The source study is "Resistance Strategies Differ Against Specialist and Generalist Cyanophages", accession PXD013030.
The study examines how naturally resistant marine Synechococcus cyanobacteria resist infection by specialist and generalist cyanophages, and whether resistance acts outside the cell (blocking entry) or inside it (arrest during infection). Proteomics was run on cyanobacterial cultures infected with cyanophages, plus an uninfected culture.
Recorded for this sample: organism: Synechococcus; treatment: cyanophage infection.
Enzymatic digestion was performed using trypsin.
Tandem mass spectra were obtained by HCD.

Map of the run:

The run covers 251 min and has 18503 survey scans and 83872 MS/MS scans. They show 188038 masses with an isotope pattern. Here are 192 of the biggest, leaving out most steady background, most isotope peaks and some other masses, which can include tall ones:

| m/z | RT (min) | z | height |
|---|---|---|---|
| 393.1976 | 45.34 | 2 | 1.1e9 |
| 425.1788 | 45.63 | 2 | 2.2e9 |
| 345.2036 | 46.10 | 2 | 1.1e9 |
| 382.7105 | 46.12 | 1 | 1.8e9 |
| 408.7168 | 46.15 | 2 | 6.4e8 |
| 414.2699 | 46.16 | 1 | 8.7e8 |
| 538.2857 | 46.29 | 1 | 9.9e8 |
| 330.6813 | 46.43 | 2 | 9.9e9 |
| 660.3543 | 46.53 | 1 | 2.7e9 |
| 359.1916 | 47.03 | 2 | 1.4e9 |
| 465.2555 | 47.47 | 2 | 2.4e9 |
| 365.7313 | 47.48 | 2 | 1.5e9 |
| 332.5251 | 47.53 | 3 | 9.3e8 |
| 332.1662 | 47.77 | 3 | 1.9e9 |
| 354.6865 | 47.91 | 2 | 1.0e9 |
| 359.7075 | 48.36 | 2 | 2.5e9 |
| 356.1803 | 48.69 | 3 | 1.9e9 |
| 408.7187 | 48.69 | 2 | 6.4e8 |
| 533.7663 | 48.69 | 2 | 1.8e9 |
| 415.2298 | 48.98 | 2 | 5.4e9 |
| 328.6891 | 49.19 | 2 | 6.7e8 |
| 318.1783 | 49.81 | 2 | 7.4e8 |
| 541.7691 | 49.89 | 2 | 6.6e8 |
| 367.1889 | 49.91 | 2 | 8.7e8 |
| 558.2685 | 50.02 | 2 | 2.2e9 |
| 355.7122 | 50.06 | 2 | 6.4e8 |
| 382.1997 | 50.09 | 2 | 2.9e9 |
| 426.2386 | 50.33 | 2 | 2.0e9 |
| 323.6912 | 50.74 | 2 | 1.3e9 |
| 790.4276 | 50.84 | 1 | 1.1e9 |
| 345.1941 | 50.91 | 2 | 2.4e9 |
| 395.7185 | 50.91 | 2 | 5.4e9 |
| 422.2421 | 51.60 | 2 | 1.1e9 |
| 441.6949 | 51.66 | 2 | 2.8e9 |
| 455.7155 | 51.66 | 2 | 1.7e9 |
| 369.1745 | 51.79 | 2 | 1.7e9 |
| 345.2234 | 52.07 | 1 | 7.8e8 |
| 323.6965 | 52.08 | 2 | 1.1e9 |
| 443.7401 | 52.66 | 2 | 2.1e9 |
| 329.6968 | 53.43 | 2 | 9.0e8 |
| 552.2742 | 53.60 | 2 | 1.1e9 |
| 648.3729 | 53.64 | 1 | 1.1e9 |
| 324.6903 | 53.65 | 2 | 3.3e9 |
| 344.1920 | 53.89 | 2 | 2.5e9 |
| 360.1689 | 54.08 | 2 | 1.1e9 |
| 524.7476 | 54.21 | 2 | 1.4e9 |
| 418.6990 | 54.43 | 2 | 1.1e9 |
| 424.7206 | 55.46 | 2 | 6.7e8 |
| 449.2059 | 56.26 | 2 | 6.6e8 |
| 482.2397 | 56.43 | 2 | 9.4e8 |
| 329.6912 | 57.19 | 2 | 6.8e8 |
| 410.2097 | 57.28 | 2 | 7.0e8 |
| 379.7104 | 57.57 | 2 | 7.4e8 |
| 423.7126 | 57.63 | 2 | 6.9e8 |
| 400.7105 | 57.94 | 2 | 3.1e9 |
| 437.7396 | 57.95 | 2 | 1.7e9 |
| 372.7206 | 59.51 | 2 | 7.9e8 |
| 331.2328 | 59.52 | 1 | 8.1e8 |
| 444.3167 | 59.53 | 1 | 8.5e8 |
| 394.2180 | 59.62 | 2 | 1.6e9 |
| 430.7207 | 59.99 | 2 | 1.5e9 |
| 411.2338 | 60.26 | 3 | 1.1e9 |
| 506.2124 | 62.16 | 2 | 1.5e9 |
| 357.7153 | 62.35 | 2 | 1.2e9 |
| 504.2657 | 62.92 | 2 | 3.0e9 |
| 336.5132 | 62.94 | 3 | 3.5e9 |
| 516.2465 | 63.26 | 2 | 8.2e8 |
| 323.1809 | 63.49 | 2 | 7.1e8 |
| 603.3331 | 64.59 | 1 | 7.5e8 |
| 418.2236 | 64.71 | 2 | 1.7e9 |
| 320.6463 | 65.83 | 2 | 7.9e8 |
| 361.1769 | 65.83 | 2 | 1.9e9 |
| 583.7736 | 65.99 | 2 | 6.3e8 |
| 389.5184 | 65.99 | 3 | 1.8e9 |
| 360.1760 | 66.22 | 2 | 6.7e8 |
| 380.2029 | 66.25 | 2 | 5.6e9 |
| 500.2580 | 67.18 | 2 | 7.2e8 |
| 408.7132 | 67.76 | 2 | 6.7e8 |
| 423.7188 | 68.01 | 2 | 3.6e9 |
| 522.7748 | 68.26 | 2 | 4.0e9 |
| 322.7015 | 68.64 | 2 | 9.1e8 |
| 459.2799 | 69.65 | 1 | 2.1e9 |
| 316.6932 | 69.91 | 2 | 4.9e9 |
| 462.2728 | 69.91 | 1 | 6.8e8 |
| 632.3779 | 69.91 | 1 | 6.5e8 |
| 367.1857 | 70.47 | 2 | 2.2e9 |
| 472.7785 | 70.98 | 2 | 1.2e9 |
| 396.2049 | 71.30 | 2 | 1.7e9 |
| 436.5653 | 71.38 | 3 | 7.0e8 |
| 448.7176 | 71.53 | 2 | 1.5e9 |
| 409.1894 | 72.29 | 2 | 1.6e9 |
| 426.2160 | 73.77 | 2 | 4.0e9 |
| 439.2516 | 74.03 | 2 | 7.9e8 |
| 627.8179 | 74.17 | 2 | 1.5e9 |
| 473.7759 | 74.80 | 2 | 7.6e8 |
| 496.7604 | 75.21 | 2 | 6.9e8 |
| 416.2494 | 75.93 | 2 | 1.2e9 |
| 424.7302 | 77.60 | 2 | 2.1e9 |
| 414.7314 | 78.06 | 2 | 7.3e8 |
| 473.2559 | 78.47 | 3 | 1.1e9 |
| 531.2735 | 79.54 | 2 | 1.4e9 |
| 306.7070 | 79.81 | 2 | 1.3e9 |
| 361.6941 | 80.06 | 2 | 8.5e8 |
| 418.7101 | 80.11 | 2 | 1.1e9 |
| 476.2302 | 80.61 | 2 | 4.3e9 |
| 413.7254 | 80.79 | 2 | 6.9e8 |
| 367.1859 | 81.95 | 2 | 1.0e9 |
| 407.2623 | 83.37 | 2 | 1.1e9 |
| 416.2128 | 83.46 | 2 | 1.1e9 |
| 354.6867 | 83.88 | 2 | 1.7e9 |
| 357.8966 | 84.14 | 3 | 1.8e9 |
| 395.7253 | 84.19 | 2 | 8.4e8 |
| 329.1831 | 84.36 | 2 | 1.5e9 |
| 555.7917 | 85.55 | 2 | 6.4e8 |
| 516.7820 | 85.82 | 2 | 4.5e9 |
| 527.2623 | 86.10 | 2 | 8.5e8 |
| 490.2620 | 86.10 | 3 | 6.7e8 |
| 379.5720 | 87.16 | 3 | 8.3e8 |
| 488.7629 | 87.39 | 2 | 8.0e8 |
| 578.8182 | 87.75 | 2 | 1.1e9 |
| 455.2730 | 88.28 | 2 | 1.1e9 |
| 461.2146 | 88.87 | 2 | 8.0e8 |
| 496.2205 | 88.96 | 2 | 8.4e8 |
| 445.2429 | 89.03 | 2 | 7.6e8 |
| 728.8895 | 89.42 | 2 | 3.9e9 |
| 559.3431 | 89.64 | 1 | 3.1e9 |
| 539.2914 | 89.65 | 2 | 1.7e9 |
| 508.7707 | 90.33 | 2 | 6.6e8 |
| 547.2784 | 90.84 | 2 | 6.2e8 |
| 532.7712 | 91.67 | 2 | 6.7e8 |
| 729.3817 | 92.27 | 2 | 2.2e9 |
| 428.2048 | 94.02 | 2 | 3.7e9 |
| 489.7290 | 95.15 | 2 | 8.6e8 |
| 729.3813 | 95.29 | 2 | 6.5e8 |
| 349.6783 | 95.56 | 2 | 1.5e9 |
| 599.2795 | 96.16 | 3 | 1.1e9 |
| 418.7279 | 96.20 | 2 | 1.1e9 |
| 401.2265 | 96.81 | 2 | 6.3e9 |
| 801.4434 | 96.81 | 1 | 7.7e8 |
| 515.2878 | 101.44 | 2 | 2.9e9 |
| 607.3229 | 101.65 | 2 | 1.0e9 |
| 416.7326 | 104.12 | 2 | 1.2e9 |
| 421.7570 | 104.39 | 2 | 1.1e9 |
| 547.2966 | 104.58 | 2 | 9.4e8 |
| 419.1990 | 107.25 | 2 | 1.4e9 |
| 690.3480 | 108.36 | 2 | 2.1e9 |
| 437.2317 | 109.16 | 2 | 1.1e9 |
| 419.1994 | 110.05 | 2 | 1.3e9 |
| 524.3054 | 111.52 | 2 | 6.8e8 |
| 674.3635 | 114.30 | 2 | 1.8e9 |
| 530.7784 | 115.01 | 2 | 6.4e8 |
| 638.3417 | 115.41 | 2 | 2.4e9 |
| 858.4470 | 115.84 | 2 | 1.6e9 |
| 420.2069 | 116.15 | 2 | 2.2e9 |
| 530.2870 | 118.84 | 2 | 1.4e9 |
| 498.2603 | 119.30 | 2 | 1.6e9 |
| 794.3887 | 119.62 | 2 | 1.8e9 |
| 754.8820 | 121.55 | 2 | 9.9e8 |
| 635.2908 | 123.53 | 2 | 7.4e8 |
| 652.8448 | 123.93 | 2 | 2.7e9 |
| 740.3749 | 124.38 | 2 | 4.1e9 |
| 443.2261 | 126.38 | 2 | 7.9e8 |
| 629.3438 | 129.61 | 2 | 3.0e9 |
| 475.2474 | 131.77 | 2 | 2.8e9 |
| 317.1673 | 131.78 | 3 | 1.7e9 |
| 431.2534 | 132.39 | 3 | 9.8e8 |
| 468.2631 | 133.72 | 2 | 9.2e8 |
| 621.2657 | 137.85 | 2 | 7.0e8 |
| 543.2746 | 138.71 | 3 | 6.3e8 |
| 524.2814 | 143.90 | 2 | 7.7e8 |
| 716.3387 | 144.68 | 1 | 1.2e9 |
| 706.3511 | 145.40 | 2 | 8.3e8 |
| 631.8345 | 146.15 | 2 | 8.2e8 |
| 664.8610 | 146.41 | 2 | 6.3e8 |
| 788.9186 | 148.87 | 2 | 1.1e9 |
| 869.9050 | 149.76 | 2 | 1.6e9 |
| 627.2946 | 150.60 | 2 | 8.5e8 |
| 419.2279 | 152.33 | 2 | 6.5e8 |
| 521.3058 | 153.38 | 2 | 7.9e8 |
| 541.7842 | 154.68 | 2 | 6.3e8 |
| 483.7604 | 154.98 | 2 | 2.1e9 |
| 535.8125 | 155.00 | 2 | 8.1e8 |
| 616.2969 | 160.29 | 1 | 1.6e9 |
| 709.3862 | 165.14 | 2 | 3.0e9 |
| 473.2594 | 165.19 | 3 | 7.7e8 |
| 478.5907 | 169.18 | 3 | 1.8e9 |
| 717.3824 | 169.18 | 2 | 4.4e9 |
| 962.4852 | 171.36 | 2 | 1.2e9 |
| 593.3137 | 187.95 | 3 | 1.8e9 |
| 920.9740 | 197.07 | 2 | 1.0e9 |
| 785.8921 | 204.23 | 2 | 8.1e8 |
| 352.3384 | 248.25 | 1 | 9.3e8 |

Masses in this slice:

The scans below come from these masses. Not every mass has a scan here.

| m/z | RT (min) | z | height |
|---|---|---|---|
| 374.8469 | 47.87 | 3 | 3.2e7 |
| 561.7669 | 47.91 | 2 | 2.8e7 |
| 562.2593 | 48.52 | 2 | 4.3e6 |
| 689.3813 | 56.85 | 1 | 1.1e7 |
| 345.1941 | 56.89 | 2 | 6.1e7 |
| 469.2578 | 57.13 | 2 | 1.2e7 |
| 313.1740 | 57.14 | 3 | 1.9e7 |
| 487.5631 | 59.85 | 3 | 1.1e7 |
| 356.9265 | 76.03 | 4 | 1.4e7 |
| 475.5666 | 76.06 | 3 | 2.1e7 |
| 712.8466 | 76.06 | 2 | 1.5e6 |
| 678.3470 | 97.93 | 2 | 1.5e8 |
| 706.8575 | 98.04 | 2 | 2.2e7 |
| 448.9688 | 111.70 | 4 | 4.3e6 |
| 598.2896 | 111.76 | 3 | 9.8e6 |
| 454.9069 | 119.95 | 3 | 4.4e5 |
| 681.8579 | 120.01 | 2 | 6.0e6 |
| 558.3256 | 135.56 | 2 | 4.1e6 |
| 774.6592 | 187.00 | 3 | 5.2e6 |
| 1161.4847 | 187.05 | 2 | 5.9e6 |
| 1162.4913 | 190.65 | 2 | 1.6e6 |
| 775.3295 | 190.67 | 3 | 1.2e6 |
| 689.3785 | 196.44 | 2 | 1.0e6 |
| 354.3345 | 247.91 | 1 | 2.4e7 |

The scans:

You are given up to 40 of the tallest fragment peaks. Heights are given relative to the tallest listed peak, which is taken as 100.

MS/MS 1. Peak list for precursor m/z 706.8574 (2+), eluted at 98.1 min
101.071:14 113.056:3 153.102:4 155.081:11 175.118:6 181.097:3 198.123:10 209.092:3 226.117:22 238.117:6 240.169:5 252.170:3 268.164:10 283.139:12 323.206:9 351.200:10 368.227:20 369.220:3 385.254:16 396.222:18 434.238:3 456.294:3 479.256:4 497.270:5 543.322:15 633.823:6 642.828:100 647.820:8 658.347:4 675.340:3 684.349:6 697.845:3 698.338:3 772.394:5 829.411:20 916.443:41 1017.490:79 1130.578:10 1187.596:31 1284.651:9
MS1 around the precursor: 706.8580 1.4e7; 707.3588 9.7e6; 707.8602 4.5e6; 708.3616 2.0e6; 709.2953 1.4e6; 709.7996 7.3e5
Plausible peptides:
  (+57.02)-APGITSGNDSAPLR (confidence 0.85)
Fragment ions: 101.07 [a1], 155.08 [int PG], 175.12 [y1], 198.12 [a2], 226.12 [b2], 268.16 [int PGI], 283.14 [b3], 368.23 [y3-NH3], 385.25 [y3], 396.22 [b4], 456.29 [y4], 479.26 [b5-H2O], 497.27 [b5], 543.32 [y5], 633.82 [y13-H2O^2], 642.83 [y13^2], 658.35 [y6], 697.85 [precursor-H2O^2], 698.34 [precursor-NH3^2], 772.39 [y7], 829.41 [y8], 916.44 [y9], 1017.49 [y10], 1130.58 [y11], 1187.60 [y12], 1284.65 [y13]

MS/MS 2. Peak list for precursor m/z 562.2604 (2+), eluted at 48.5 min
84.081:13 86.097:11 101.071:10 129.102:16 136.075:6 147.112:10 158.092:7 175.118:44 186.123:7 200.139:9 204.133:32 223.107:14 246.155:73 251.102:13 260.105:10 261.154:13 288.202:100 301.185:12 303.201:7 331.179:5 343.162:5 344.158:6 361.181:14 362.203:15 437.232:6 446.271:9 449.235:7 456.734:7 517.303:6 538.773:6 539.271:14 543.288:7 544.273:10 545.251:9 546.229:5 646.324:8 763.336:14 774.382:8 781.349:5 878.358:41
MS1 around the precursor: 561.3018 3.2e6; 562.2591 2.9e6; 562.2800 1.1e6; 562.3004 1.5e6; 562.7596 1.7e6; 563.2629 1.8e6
Plausible peptides:
  ARQEYDN(+0.98)AR (confidence 0.45)
Fragment ions: 101.07 [Imm-Q], 136.08 [Imm-Y], 158.09 [y1-NH3], 175.12 [y1], 246.16 [y2], 344.16 [y3-NH3], 361.18 [y3], 763.34 [b6], 878.36 [b7]

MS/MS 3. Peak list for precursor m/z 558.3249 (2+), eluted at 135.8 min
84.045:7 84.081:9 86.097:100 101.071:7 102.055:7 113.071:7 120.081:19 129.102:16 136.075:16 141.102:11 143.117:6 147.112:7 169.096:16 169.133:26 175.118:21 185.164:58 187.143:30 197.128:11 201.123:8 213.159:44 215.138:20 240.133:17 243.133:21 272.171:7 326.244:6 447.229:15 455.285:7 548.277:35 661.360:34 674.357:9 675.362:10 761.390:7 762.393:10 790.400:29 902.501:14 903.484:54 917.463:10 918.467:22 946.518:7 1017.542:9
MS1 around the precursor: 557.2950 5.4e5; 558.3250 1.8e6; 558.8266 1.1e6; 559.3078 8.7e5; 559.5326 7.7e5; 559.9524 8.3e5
Plausible peptides:
  LVLEITGQSR (confidence 0.99)
Fragment ions: 84.05 [Imm-E-H2O], 86.10 [Imm-L/I], 101.07 [Imm-Q], 102.06 [Imm-E], 175.12 [y1], 185.16 [a2], 187.14 [int IT-CO], 197.13 [int IT-H2O], 213.16 [b2], 215.14 [int IT], 243.13 [int LE], 326.24 [b3], 447.23 [y4], 455.29 [b4], 548.28 [y5], 661.36 [y6], 790.40 [y7], 903.48 [y8]

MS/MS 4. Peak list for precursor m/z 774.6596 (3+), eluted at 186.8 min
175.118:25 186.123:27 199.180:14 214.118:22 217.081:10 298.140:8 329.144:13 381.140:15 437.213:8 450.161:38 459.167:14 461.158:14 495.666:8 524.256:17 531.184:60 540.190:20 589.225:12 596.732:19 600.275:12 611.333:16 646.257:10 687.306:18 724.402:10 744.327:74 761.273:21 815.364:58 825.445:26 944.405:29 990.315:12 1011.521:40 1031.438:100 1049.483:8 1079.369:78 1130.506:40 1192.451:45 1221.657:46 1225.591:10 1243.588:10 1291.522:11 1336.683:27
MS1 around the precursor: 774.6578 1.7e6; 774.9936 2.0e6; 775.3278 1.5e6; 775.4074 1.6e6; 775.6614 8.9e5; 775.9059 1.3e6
Plausible peptides:
  M(+15.99)E(-18.01)TTQGDC(+57.02)SALVSEAGSYFDR (confidence 0.25)
  M(+15.99)ET(-18.01)TQGDC(+57.02)SALVSEAGSYFDR (confidence 0.20)
  M(+15.99)ETT(-18.01)QGDC(+57.02)SALVSEAGSYFDR (confidence 0.20)
  M(+15.99)ETTQGD(-18.01)C(+57.02)SALVSEAGSYFDR (confidence 0.15)
Fragment ions, taking the likeliest candidate: 175.12 [y1], 217.08 [int SE], 437.21 [y3], 589.23 [b5], 600.28 [y4], 687.31 [y5], 744.33 [y6], 761.27 [b7], 815.36 [y7], 944.41 [y8], 990.32 [b9-H2O], 1031.44 [y9], 1079.37 [b10], 1130.51 [y10], 1192.45 [b11], 1243.59 [y11], 1291.52 [b12]

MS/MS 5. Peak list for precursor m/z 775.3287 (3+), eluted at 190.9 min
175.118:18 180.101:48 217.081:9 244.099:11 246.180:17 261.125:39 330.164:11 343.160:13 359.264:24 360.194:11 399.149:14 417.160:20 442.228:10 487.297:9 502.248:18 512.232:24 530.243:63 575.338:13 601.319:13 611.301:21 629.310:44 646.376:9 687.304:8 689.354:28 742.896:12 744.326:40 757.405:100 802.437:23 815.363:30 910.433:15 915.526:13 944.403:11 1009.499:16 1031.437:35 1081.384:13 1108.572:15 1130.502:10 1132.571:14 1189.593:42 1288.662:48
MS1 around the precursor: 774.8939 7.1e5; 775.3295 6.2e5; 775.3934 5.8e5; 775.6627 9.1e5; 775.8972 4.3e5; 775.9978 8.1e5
Plausible peptides:
  METTQGDC(+57.02)SALVSEAGSYFDR (confidence 0.90)
Fragment ions: 175.12 [y1], 687.30 [y5], 744.33 [y6], 815.36 [y7], 944.40 [y8], 1031.44 [y9], 1081.38 [b10], 1130.50 [y10]
Further peaks fit a co-eluting peptide: LM(+15.99)VGGC(+57.02)LLSDLAQR (2+), giving 261.13 [b2], 360.19 [b3], 487.30 [y4], 689.35 [y6], 802.44 [y7], 1132.57 [y10], 1189.59 [y11], 1288.66 [y12]

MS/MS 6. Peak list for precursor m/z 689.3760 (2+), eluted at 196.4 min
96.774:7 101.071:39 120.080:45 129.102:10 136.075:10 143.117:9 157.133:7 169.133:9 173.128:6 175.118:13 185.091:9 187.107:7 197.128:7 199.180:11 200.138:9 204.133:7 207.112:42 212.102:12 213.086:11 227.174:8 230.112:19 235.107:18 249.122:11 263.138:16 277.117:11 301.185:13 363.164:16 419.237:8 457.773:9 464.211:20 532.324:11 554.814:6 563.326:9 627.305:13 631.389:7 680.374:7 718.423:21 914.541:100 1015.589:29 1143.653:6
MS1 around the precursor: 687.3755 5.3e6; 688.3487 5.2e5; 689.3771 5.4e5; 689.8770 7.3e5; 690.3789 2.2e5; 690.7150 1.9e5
Plausible peptides:
  SFQTPVSVLRPF (confidence 0.99)
Fragment ions: 101.07 [Imm-Q], 120.08 [Imm-F], 169.13 [int PV-CO], 187.11 [int VS], 197.13 [int PV], 207.11 [a2], 212.10 [int QT-H2O], 230.11 [int QT], 235.11 [b2], 263.14 [y2], 363.16 [b3], 419.24 [y3], 457.77 [y8^2], 464.21 [b4], 532.32 [y4], 563.33 [y10-H2O^2], 631.39 [y5], 680.37 [precursor-H2O^2], 718.42 [y6], 914.54 [y8], 1015.59 [y9], 1143.65 [y10]

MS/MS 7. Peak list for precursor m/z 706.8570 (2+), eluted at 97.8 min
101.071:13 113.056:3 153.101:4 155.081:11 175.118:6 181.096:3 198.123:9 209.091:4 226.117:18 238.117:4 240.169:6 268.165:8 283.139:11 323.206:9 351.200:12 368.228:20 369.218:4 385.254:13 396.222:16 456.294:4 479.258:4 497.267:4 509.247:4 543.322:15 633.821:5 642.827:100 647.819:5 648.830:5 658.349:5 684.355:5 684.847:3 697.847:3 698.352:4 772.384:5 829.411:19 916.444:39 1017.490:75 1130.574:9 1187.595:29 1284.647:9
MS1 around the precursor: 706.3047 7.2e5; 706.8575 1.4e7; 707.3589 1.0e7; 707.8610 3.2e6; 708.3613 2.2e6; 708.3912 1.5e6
The same precursor as scan 1 and at about the same time. The peaks in common include scan 1's y7, y8, y9, y10, y11, y12, y13 and y13^2.
Plausible peptides:
  (+57.02)-APGITSGNDSAPLR (confidence 0.80)
Fragment ions: 101.07 [a1], 155.08 [int PG], 175.12 [y1], 198.12 [a2], 226.12 [b2], 268.17 [int PGI], 283.14 [b3], 368.23 [y3-NH3], 385.25 [y3], 396.22 [b4], 456.29 [y4], 479.26 [b5-H2O], 497.27 [b5], 509.25 [y10^2], 543.32 [y5], 633.82 [y13-H2O^2], 642.83 [y13^2], 658.35 [y6], 697.85 [precursor-H2O^2], 698.35 [precursor-H2O^2 isotope], 772.38 [y7], 829.41 [y8], 916.44 [y9], 1017.49 [y10], 1130.57 [y11], 1187.60 [y12], 1284.65 [y13]

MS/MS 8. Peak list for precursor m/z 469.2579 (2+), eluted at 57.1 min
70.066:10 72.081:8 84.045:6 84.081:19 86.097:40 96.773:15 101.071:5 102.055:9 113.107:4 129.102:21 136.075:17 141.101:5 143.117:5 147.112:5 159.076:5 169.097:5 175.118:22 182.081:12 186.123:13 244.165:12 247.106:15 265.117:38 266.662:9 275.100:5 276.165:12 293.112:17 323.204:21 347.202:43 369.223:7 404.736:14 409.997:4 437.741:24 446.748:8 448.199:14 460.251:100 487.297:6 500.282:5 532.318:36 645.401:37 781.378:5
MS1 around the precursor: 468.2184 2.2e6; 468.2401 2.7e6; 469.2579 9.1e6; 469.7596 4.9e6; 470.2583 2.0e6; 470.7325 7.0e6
Plausible peptides:
  EYLK(+57.02)ATR (confidence 0.90)
Fragment ions: 84.05 [Imm-E-H2O], 86.10 [Imm-L/I], 102.06 [a1], 136.08 [Imm-Y], 175.12 [y1], 265.12 [a2], 266.66 [y4^2], 275.10 [b2-H2O], 276.17 [y2], 293.11 [b2], 323.20 [y5^2], 347.20 [y3], 404.74 [y6^2], 460.25 [precursor-H2O^2], 532.32 [y4], 645.40 [y5]

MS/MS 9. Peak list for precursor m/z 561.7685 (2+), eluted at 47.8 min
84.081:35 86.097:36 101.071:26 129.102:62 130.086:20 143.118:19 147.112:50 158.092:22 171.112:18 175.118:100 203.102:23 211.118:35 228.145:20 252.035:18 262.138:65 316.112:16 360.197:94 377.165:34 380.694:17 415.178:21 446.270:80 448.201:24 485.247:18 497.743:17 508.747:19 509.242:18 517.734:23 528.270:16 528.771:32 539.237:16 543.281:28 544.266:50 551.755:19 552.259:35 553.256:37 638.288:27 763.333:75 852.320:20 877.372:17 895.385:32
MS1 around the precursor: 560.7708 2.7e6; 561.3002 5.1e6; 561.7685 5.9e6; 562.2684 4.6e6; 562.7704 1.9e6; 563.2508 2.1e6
Plausible peptides:
  ARQEYDNAR (confidence 0.99)
Fragment ions: 101.07 [Imm-Q], 158.09 [y1-NH3], 175.12 [y1], 211.12 [b2-NH3], 228.15 [b2], 360.20 [y3], 448.20 [y7^2], 485.25 [b4], 517.73 [y8-NH3^2], 553.26 [precursor-NH3^2], 638.29 [y5], 763.33 [b6], 877.37 [b7], 895.39 [y7]

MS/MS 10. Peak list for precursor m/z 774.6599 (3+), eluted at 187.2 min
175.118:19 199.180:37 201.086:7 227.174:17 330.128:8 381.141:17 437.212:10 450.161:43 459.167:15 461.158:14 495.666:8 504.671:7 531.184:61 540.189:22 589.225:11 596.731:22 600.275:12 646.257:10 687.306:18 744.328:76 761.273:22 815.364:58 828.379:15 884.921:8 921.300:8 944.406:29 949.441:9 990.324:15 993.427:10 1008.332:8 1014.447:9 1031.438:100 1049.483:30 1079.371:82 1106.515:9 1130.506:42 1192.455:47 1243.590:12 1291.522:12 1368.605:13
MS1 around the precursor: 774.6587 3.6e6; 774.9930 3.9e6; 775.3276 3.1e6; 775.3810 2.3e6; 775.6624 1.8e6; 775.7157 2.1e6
Plausible peptides:
  M(+15.99)E(-18.01)TTQGDC(+57.02)SALVSEAGSYFDR (confidence 0.30)
  M(+15.99)ET(-18.01)TQGDC(+57.02)SALVSEAGSYFDR (confidence 0.20)
  M(+15.99)ETT(-18.01)QGDC(+57.02)SALVSEAGSYFDR (confidence 0.20)
  M(+15.99)ETTQGD(-18.01)C(+57.02)SALVSEAGSYFDR (confidence 0.15)
Fragment ions, taking the likeliest candidate: 175.12 [y1], 201.09 [int EA], 437.21 [y3], 589.23 [b5], 600.28 [y4], 687.31 [y5], 744.33 [y6], 761.27 [b7], 815.36 [y7], 921.30 [b8], 944.41 [y8], 990.32 [b9-H2O], 1008.33 [b9], 1031.44 [y9], 1079.37 [b10], 1130.51 [y10], 1192.46 [b11], 1243.59 [y11], 1291.52 [b12]

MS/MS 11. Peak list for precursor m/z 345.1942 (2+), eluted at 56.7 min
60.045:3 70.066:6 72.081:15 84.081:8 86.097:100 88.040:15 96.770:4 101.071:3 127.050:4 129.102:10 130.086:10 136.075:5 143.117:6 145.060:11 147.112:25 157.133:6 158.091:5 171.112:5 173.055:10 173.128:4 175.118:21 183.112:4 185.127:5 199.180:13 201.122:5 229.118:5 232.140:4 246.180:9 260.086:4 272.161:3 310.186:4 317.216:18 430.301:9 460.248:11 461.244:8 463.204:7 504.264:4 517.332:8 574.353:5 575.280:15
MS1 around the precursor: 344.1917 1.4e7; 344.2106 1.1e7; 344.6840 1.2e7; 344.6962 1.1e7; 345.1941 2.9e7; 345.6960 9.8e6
Plausible peptides:
  DGSIAVK (confidence 0.99)
Fragment ions: 60.05 [Imm-S], 72.08 [Imm-V], 84.08 [Imm-K-NH3], 86.10 [Imm-L/I], 88.04 [a1], 129.10 [y1-H2O], 130.09 [y1-NH3], 143.12 [int AV-CO], 145.06 [a2], 147.11 [y1], 157.13 [int IA-CO], 171.11 [int AV], 173.06 [b2], 173.13 [int SI-CO], 183.11 [int SI-H2O], 185.13 [int IA], 201.12 [int SI], 246.18 [y2], 260.09 [b3], 272.16 [int SIA], 317.22 [y3], 430.30 [y4], 517.33 [y5], 574.35 [y6]

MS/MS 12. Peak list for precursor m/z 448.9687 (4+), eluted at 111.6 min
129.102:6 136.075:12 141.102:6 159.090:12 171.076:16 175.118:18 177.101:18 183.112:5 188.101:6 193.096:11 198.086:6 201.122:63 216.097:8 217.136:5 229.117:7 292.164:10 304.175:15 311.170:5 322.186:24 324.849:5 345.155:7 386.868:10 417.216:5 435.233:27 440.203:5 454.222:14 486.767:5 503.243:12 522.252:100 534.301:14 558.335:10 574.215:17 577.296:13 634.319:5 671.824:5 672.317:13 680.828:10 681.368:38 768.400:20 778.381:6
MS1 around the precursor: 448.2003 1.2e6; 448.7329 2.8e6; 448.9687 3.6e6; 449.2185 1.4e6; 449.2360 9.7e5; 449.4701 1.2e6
Plausible peptides:
  DLGFSDADREENIRR (confidence 0.90)
Fragment ions: 175.12 [y1], 201.12 [a2], 229.12 [b2], 324.85 [y7^3], 386.87 [y9^3], 454.22 [y11^3], 486.77 [y7^2], 503.24 [y12^3], 522.25 [y13^3], 671.82 [y11-H2O^2], 672.32 [y11-NH3^2], 680.83 [y11^2]

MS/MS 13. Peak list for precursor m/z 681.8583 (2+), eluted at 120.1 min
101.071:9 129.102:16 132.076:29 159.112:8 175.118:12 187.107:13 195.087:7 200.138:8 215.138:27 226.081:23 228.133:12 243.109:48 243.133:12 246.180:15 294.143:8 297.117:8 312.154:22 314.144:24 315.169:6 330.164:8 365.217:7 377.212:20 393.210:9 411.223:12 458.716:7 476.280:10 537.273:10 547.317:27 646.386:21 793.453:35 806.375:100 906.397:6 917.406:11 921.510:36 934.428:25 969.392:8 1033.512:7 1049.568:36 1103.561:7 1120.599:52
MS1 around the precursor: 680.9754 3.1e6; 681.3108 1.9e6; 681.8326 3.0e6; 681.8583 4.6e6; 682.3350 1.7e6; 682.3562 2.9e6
Plausible peptides:
  NQAQQFVAVTTR (confidence 0.99)
Fragment ions: 101.07 [Imm-Q], 175.12 [y1], 226.08 [b2-NH3], 243.11 [b2], 297.12 [b3-NH3], 314.14 [b3], 377.21 [y3], 476.28 [y4], 547.32 [y5], 646.39 [y6], 793.45 [y7], 921.51 [y8], 1049.57 [y9], 1120.60 [y10]
Further peaks fit a co-eluting peptide: EISVQPGDTFNR (2+), giving 243.13 [b2], 330.16 [b3], 537.27 [y4], 806.38 [y7], 934.43 [y8]

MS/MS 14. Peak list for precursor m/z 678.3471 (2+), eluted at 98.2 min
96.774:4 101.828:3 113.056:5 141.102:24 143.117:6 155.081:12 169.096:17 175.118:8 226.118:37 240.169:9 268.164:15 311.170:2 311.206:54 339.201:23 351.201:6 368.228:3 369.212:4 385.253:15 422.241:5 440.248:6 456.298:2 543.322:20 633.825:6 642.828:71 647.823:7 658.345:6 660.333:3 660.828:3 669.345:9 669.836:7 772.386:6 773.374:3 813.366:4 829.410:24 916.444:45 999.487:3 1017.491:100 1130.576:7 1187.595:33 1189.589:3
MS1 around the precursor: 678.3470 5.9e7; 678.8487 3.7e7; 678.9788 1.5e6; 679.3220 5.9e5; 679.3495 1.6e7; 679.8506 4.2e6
Against scan 1, the neutral mass is about 57.02 Da lighter. The peaks in common include scan 1's y6, y7, y8, y9, y10, y11, y12 and y13^2. Shifted by that mass: scan 1's b2 to 169.10, b3 to 226.12, b4 to 339.20, b5 to 440.25.
Plausible peptides:
  APGITSGNDSAPLR (confidence 0.99)
Fragment ions: 141.10 [a2], 155.08 [int PG], 169.10 [b2], 175.12 [y1], 226.12 [b3], 268.16 [int PGI], 311.21 [a4], 339.20 [b4], 368.23 [y3-NH3], 369.21 [int PGIT], 385.25 [y3], 422.24 [b5-H2O], 440.25 [b5], 543.32 [y5], 633.83 [y13-H2O^2], 642.83 [y13^2], 658.35 [y6], 669.35 [precursor-H2O^2], 669.84 [precursor-NH3^2], 772.39 [y7], 813.37 [b9], 829.41 [y8], 916.44 [y9], 999.49 [y10-H2O], 1017.49 [y10], 1130.58 [y11], 1187.60 [y12]

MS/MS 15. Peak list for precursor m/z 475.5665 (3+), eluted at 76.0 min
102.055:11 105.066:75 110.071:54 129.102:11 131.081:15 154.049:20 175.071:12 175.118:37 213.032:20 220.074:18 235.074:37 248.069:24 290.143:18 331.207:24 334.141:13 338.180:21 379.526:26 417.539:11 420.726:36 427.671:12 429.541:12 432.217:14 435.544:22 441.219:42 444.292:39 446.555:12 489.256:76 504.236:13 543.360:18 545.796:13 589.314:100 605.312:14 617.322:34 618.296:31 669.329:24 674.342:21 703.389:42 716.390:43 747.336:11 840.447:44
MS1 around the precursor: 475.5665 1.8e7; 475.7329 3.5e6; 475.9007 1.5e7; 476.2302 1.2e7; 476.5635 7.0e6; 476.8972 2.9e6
Plausible peptides:
  SC(+57.02)SIHHC(+57.02)VLGVR (confidence 0.99)
Fragment ions: 110.07 [Imm-H], 175.12 [y1], 220.07 [a2], 248.07 [b2], 331.21 [y3], 338.18 [int SIH], 420.73 [y7^2], 444.29 [y4], 446.56 [y11^3], 489.26 [y8^2], 543.36 [y5], 545.80 [y9^2], 589.31 [y10^2], 669.33 [y11^2], 703.39 [y6], 840.45 [y7]
Further peaks fit a co-eluting peptide: SM(+15.99)VLVDDR (2+), giving 235.07 [b2], 290.14 [y2], 334.14 [b3], 504.24 [y4], 617.32 [y5], 716.39 [y6]

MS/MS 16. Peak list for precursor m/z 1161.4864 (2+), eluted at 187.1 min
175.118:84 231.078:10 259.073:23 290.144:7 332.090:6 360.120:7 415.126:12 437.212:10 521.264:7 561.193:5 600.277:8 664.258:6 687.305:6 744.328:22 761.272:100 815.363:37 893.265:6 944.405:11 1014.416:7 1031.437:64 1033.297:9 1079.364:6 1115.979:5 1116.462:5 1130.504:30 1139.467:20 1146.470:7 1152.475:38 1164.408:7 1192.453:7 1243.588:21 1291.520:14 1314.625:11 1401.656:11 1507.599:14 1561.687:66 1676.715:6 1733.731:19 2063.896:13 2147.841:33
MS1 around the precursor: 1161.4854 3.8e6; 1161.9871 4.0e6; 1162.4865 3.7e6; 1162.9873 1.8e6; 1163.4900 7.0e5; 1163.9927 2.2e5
Against scan 5, the neutral mass is about 2.01 Da lighter. Shared peaks include scan 5's y1, y5, y6, y7, y8, y9 and y10. Shifted by that mass: that scan's b10 to 1079.36.
Plausible peptides:
  M(+15.99)E(-18.01)TTQGDC(+57.02)SALVSEAGSYFDR (confidence 0.90)
Fragment ions: 175.12 [y1], 231.08 [a2], 259.07 [b2], 290.14 [y2], 360.12 [b3], 437.21 [y3], 600.28 [y4], 687.31 [y5], 744.33 [y6], 761.27 [b7], 815.36 [y7], 944.41 [y8], 1014.42 [y9-NH3], 1031.44 [y9], 1079.36 [b10], 1130.50 [y10], 1152.48 [precursor-H2O^2], 1192.45 [b11], 1243.59 [y11], 1291.52 [b12], 1314.63 [y12], 1401.66 [y13], 1507.60 [b14], 1561.69 [y14], 1676.72 [y15], 1733.73 [y16], 2063.90 [y19], 2147.84 [b20]

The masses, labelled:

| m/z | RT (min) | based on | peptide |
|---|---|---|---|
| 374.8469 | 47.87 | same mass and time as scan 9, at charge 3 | ARQEYDNAR |
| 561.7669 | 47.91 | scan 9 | ARQEYDNAR |
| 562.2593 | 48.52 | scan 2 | ARQEYDN(+0.98)AR (only a guess) |
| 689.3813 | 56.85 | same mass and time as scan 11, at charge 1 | DGSIAVK |
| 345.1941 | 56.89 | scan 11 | DGSIAVK |
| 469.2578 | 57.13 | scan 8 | EYLK(+57.02)ATR |
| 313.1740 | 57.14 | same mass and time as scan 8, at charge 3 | EYLK(+57.02)ATR |
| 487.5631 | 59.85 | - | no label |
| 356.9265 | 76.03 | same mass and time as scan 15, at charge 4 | SC(+57.02)SIHHC(+57.02)VLGVR |
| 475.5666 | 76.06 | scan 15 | SC(+57.02)SIHHC(+57.02)VLGVR |
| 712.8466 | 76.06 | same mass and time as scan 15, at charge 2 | SC(+57.02)SIHHC(+57.02)VLGVR |
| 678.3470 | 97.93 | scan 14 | APGITSGNDSAPLR |
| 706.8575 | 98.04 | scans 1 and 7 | (+57.02)-APGITSGNDSAPLR |
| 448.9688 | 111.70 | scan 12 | DLGFSDADREENIRR |
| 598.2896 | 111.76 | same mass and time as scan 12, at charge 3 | DLGFSDADREENIRR |
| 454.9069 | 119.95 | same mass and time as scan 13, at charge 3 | NQAQQFVAVTTR |
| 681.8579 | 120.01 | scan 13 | NQAQQFVAVTTR |
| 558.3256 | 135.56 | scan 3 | LVLEITGQSR |
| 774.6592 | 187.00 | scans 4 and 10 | M(+15.99)E(-18.01)TTQGDC(+57.02)SALVSEAGSYFDR (site uncertain) |
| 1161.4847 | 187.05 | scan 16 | M(+15.99)E(-18.01)TTQGDC(+57.02)SALVSEAGSYFDR |
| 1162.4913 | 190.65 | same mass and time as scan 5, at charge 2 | METTQGDC(+57.02)SALVSEAGSYFDR |
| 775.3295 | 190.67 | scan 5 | METTQGDC(+57.02)SALVSEAGSYFDR |
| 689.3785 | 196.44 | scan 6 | SFQTPVSVLRPF |
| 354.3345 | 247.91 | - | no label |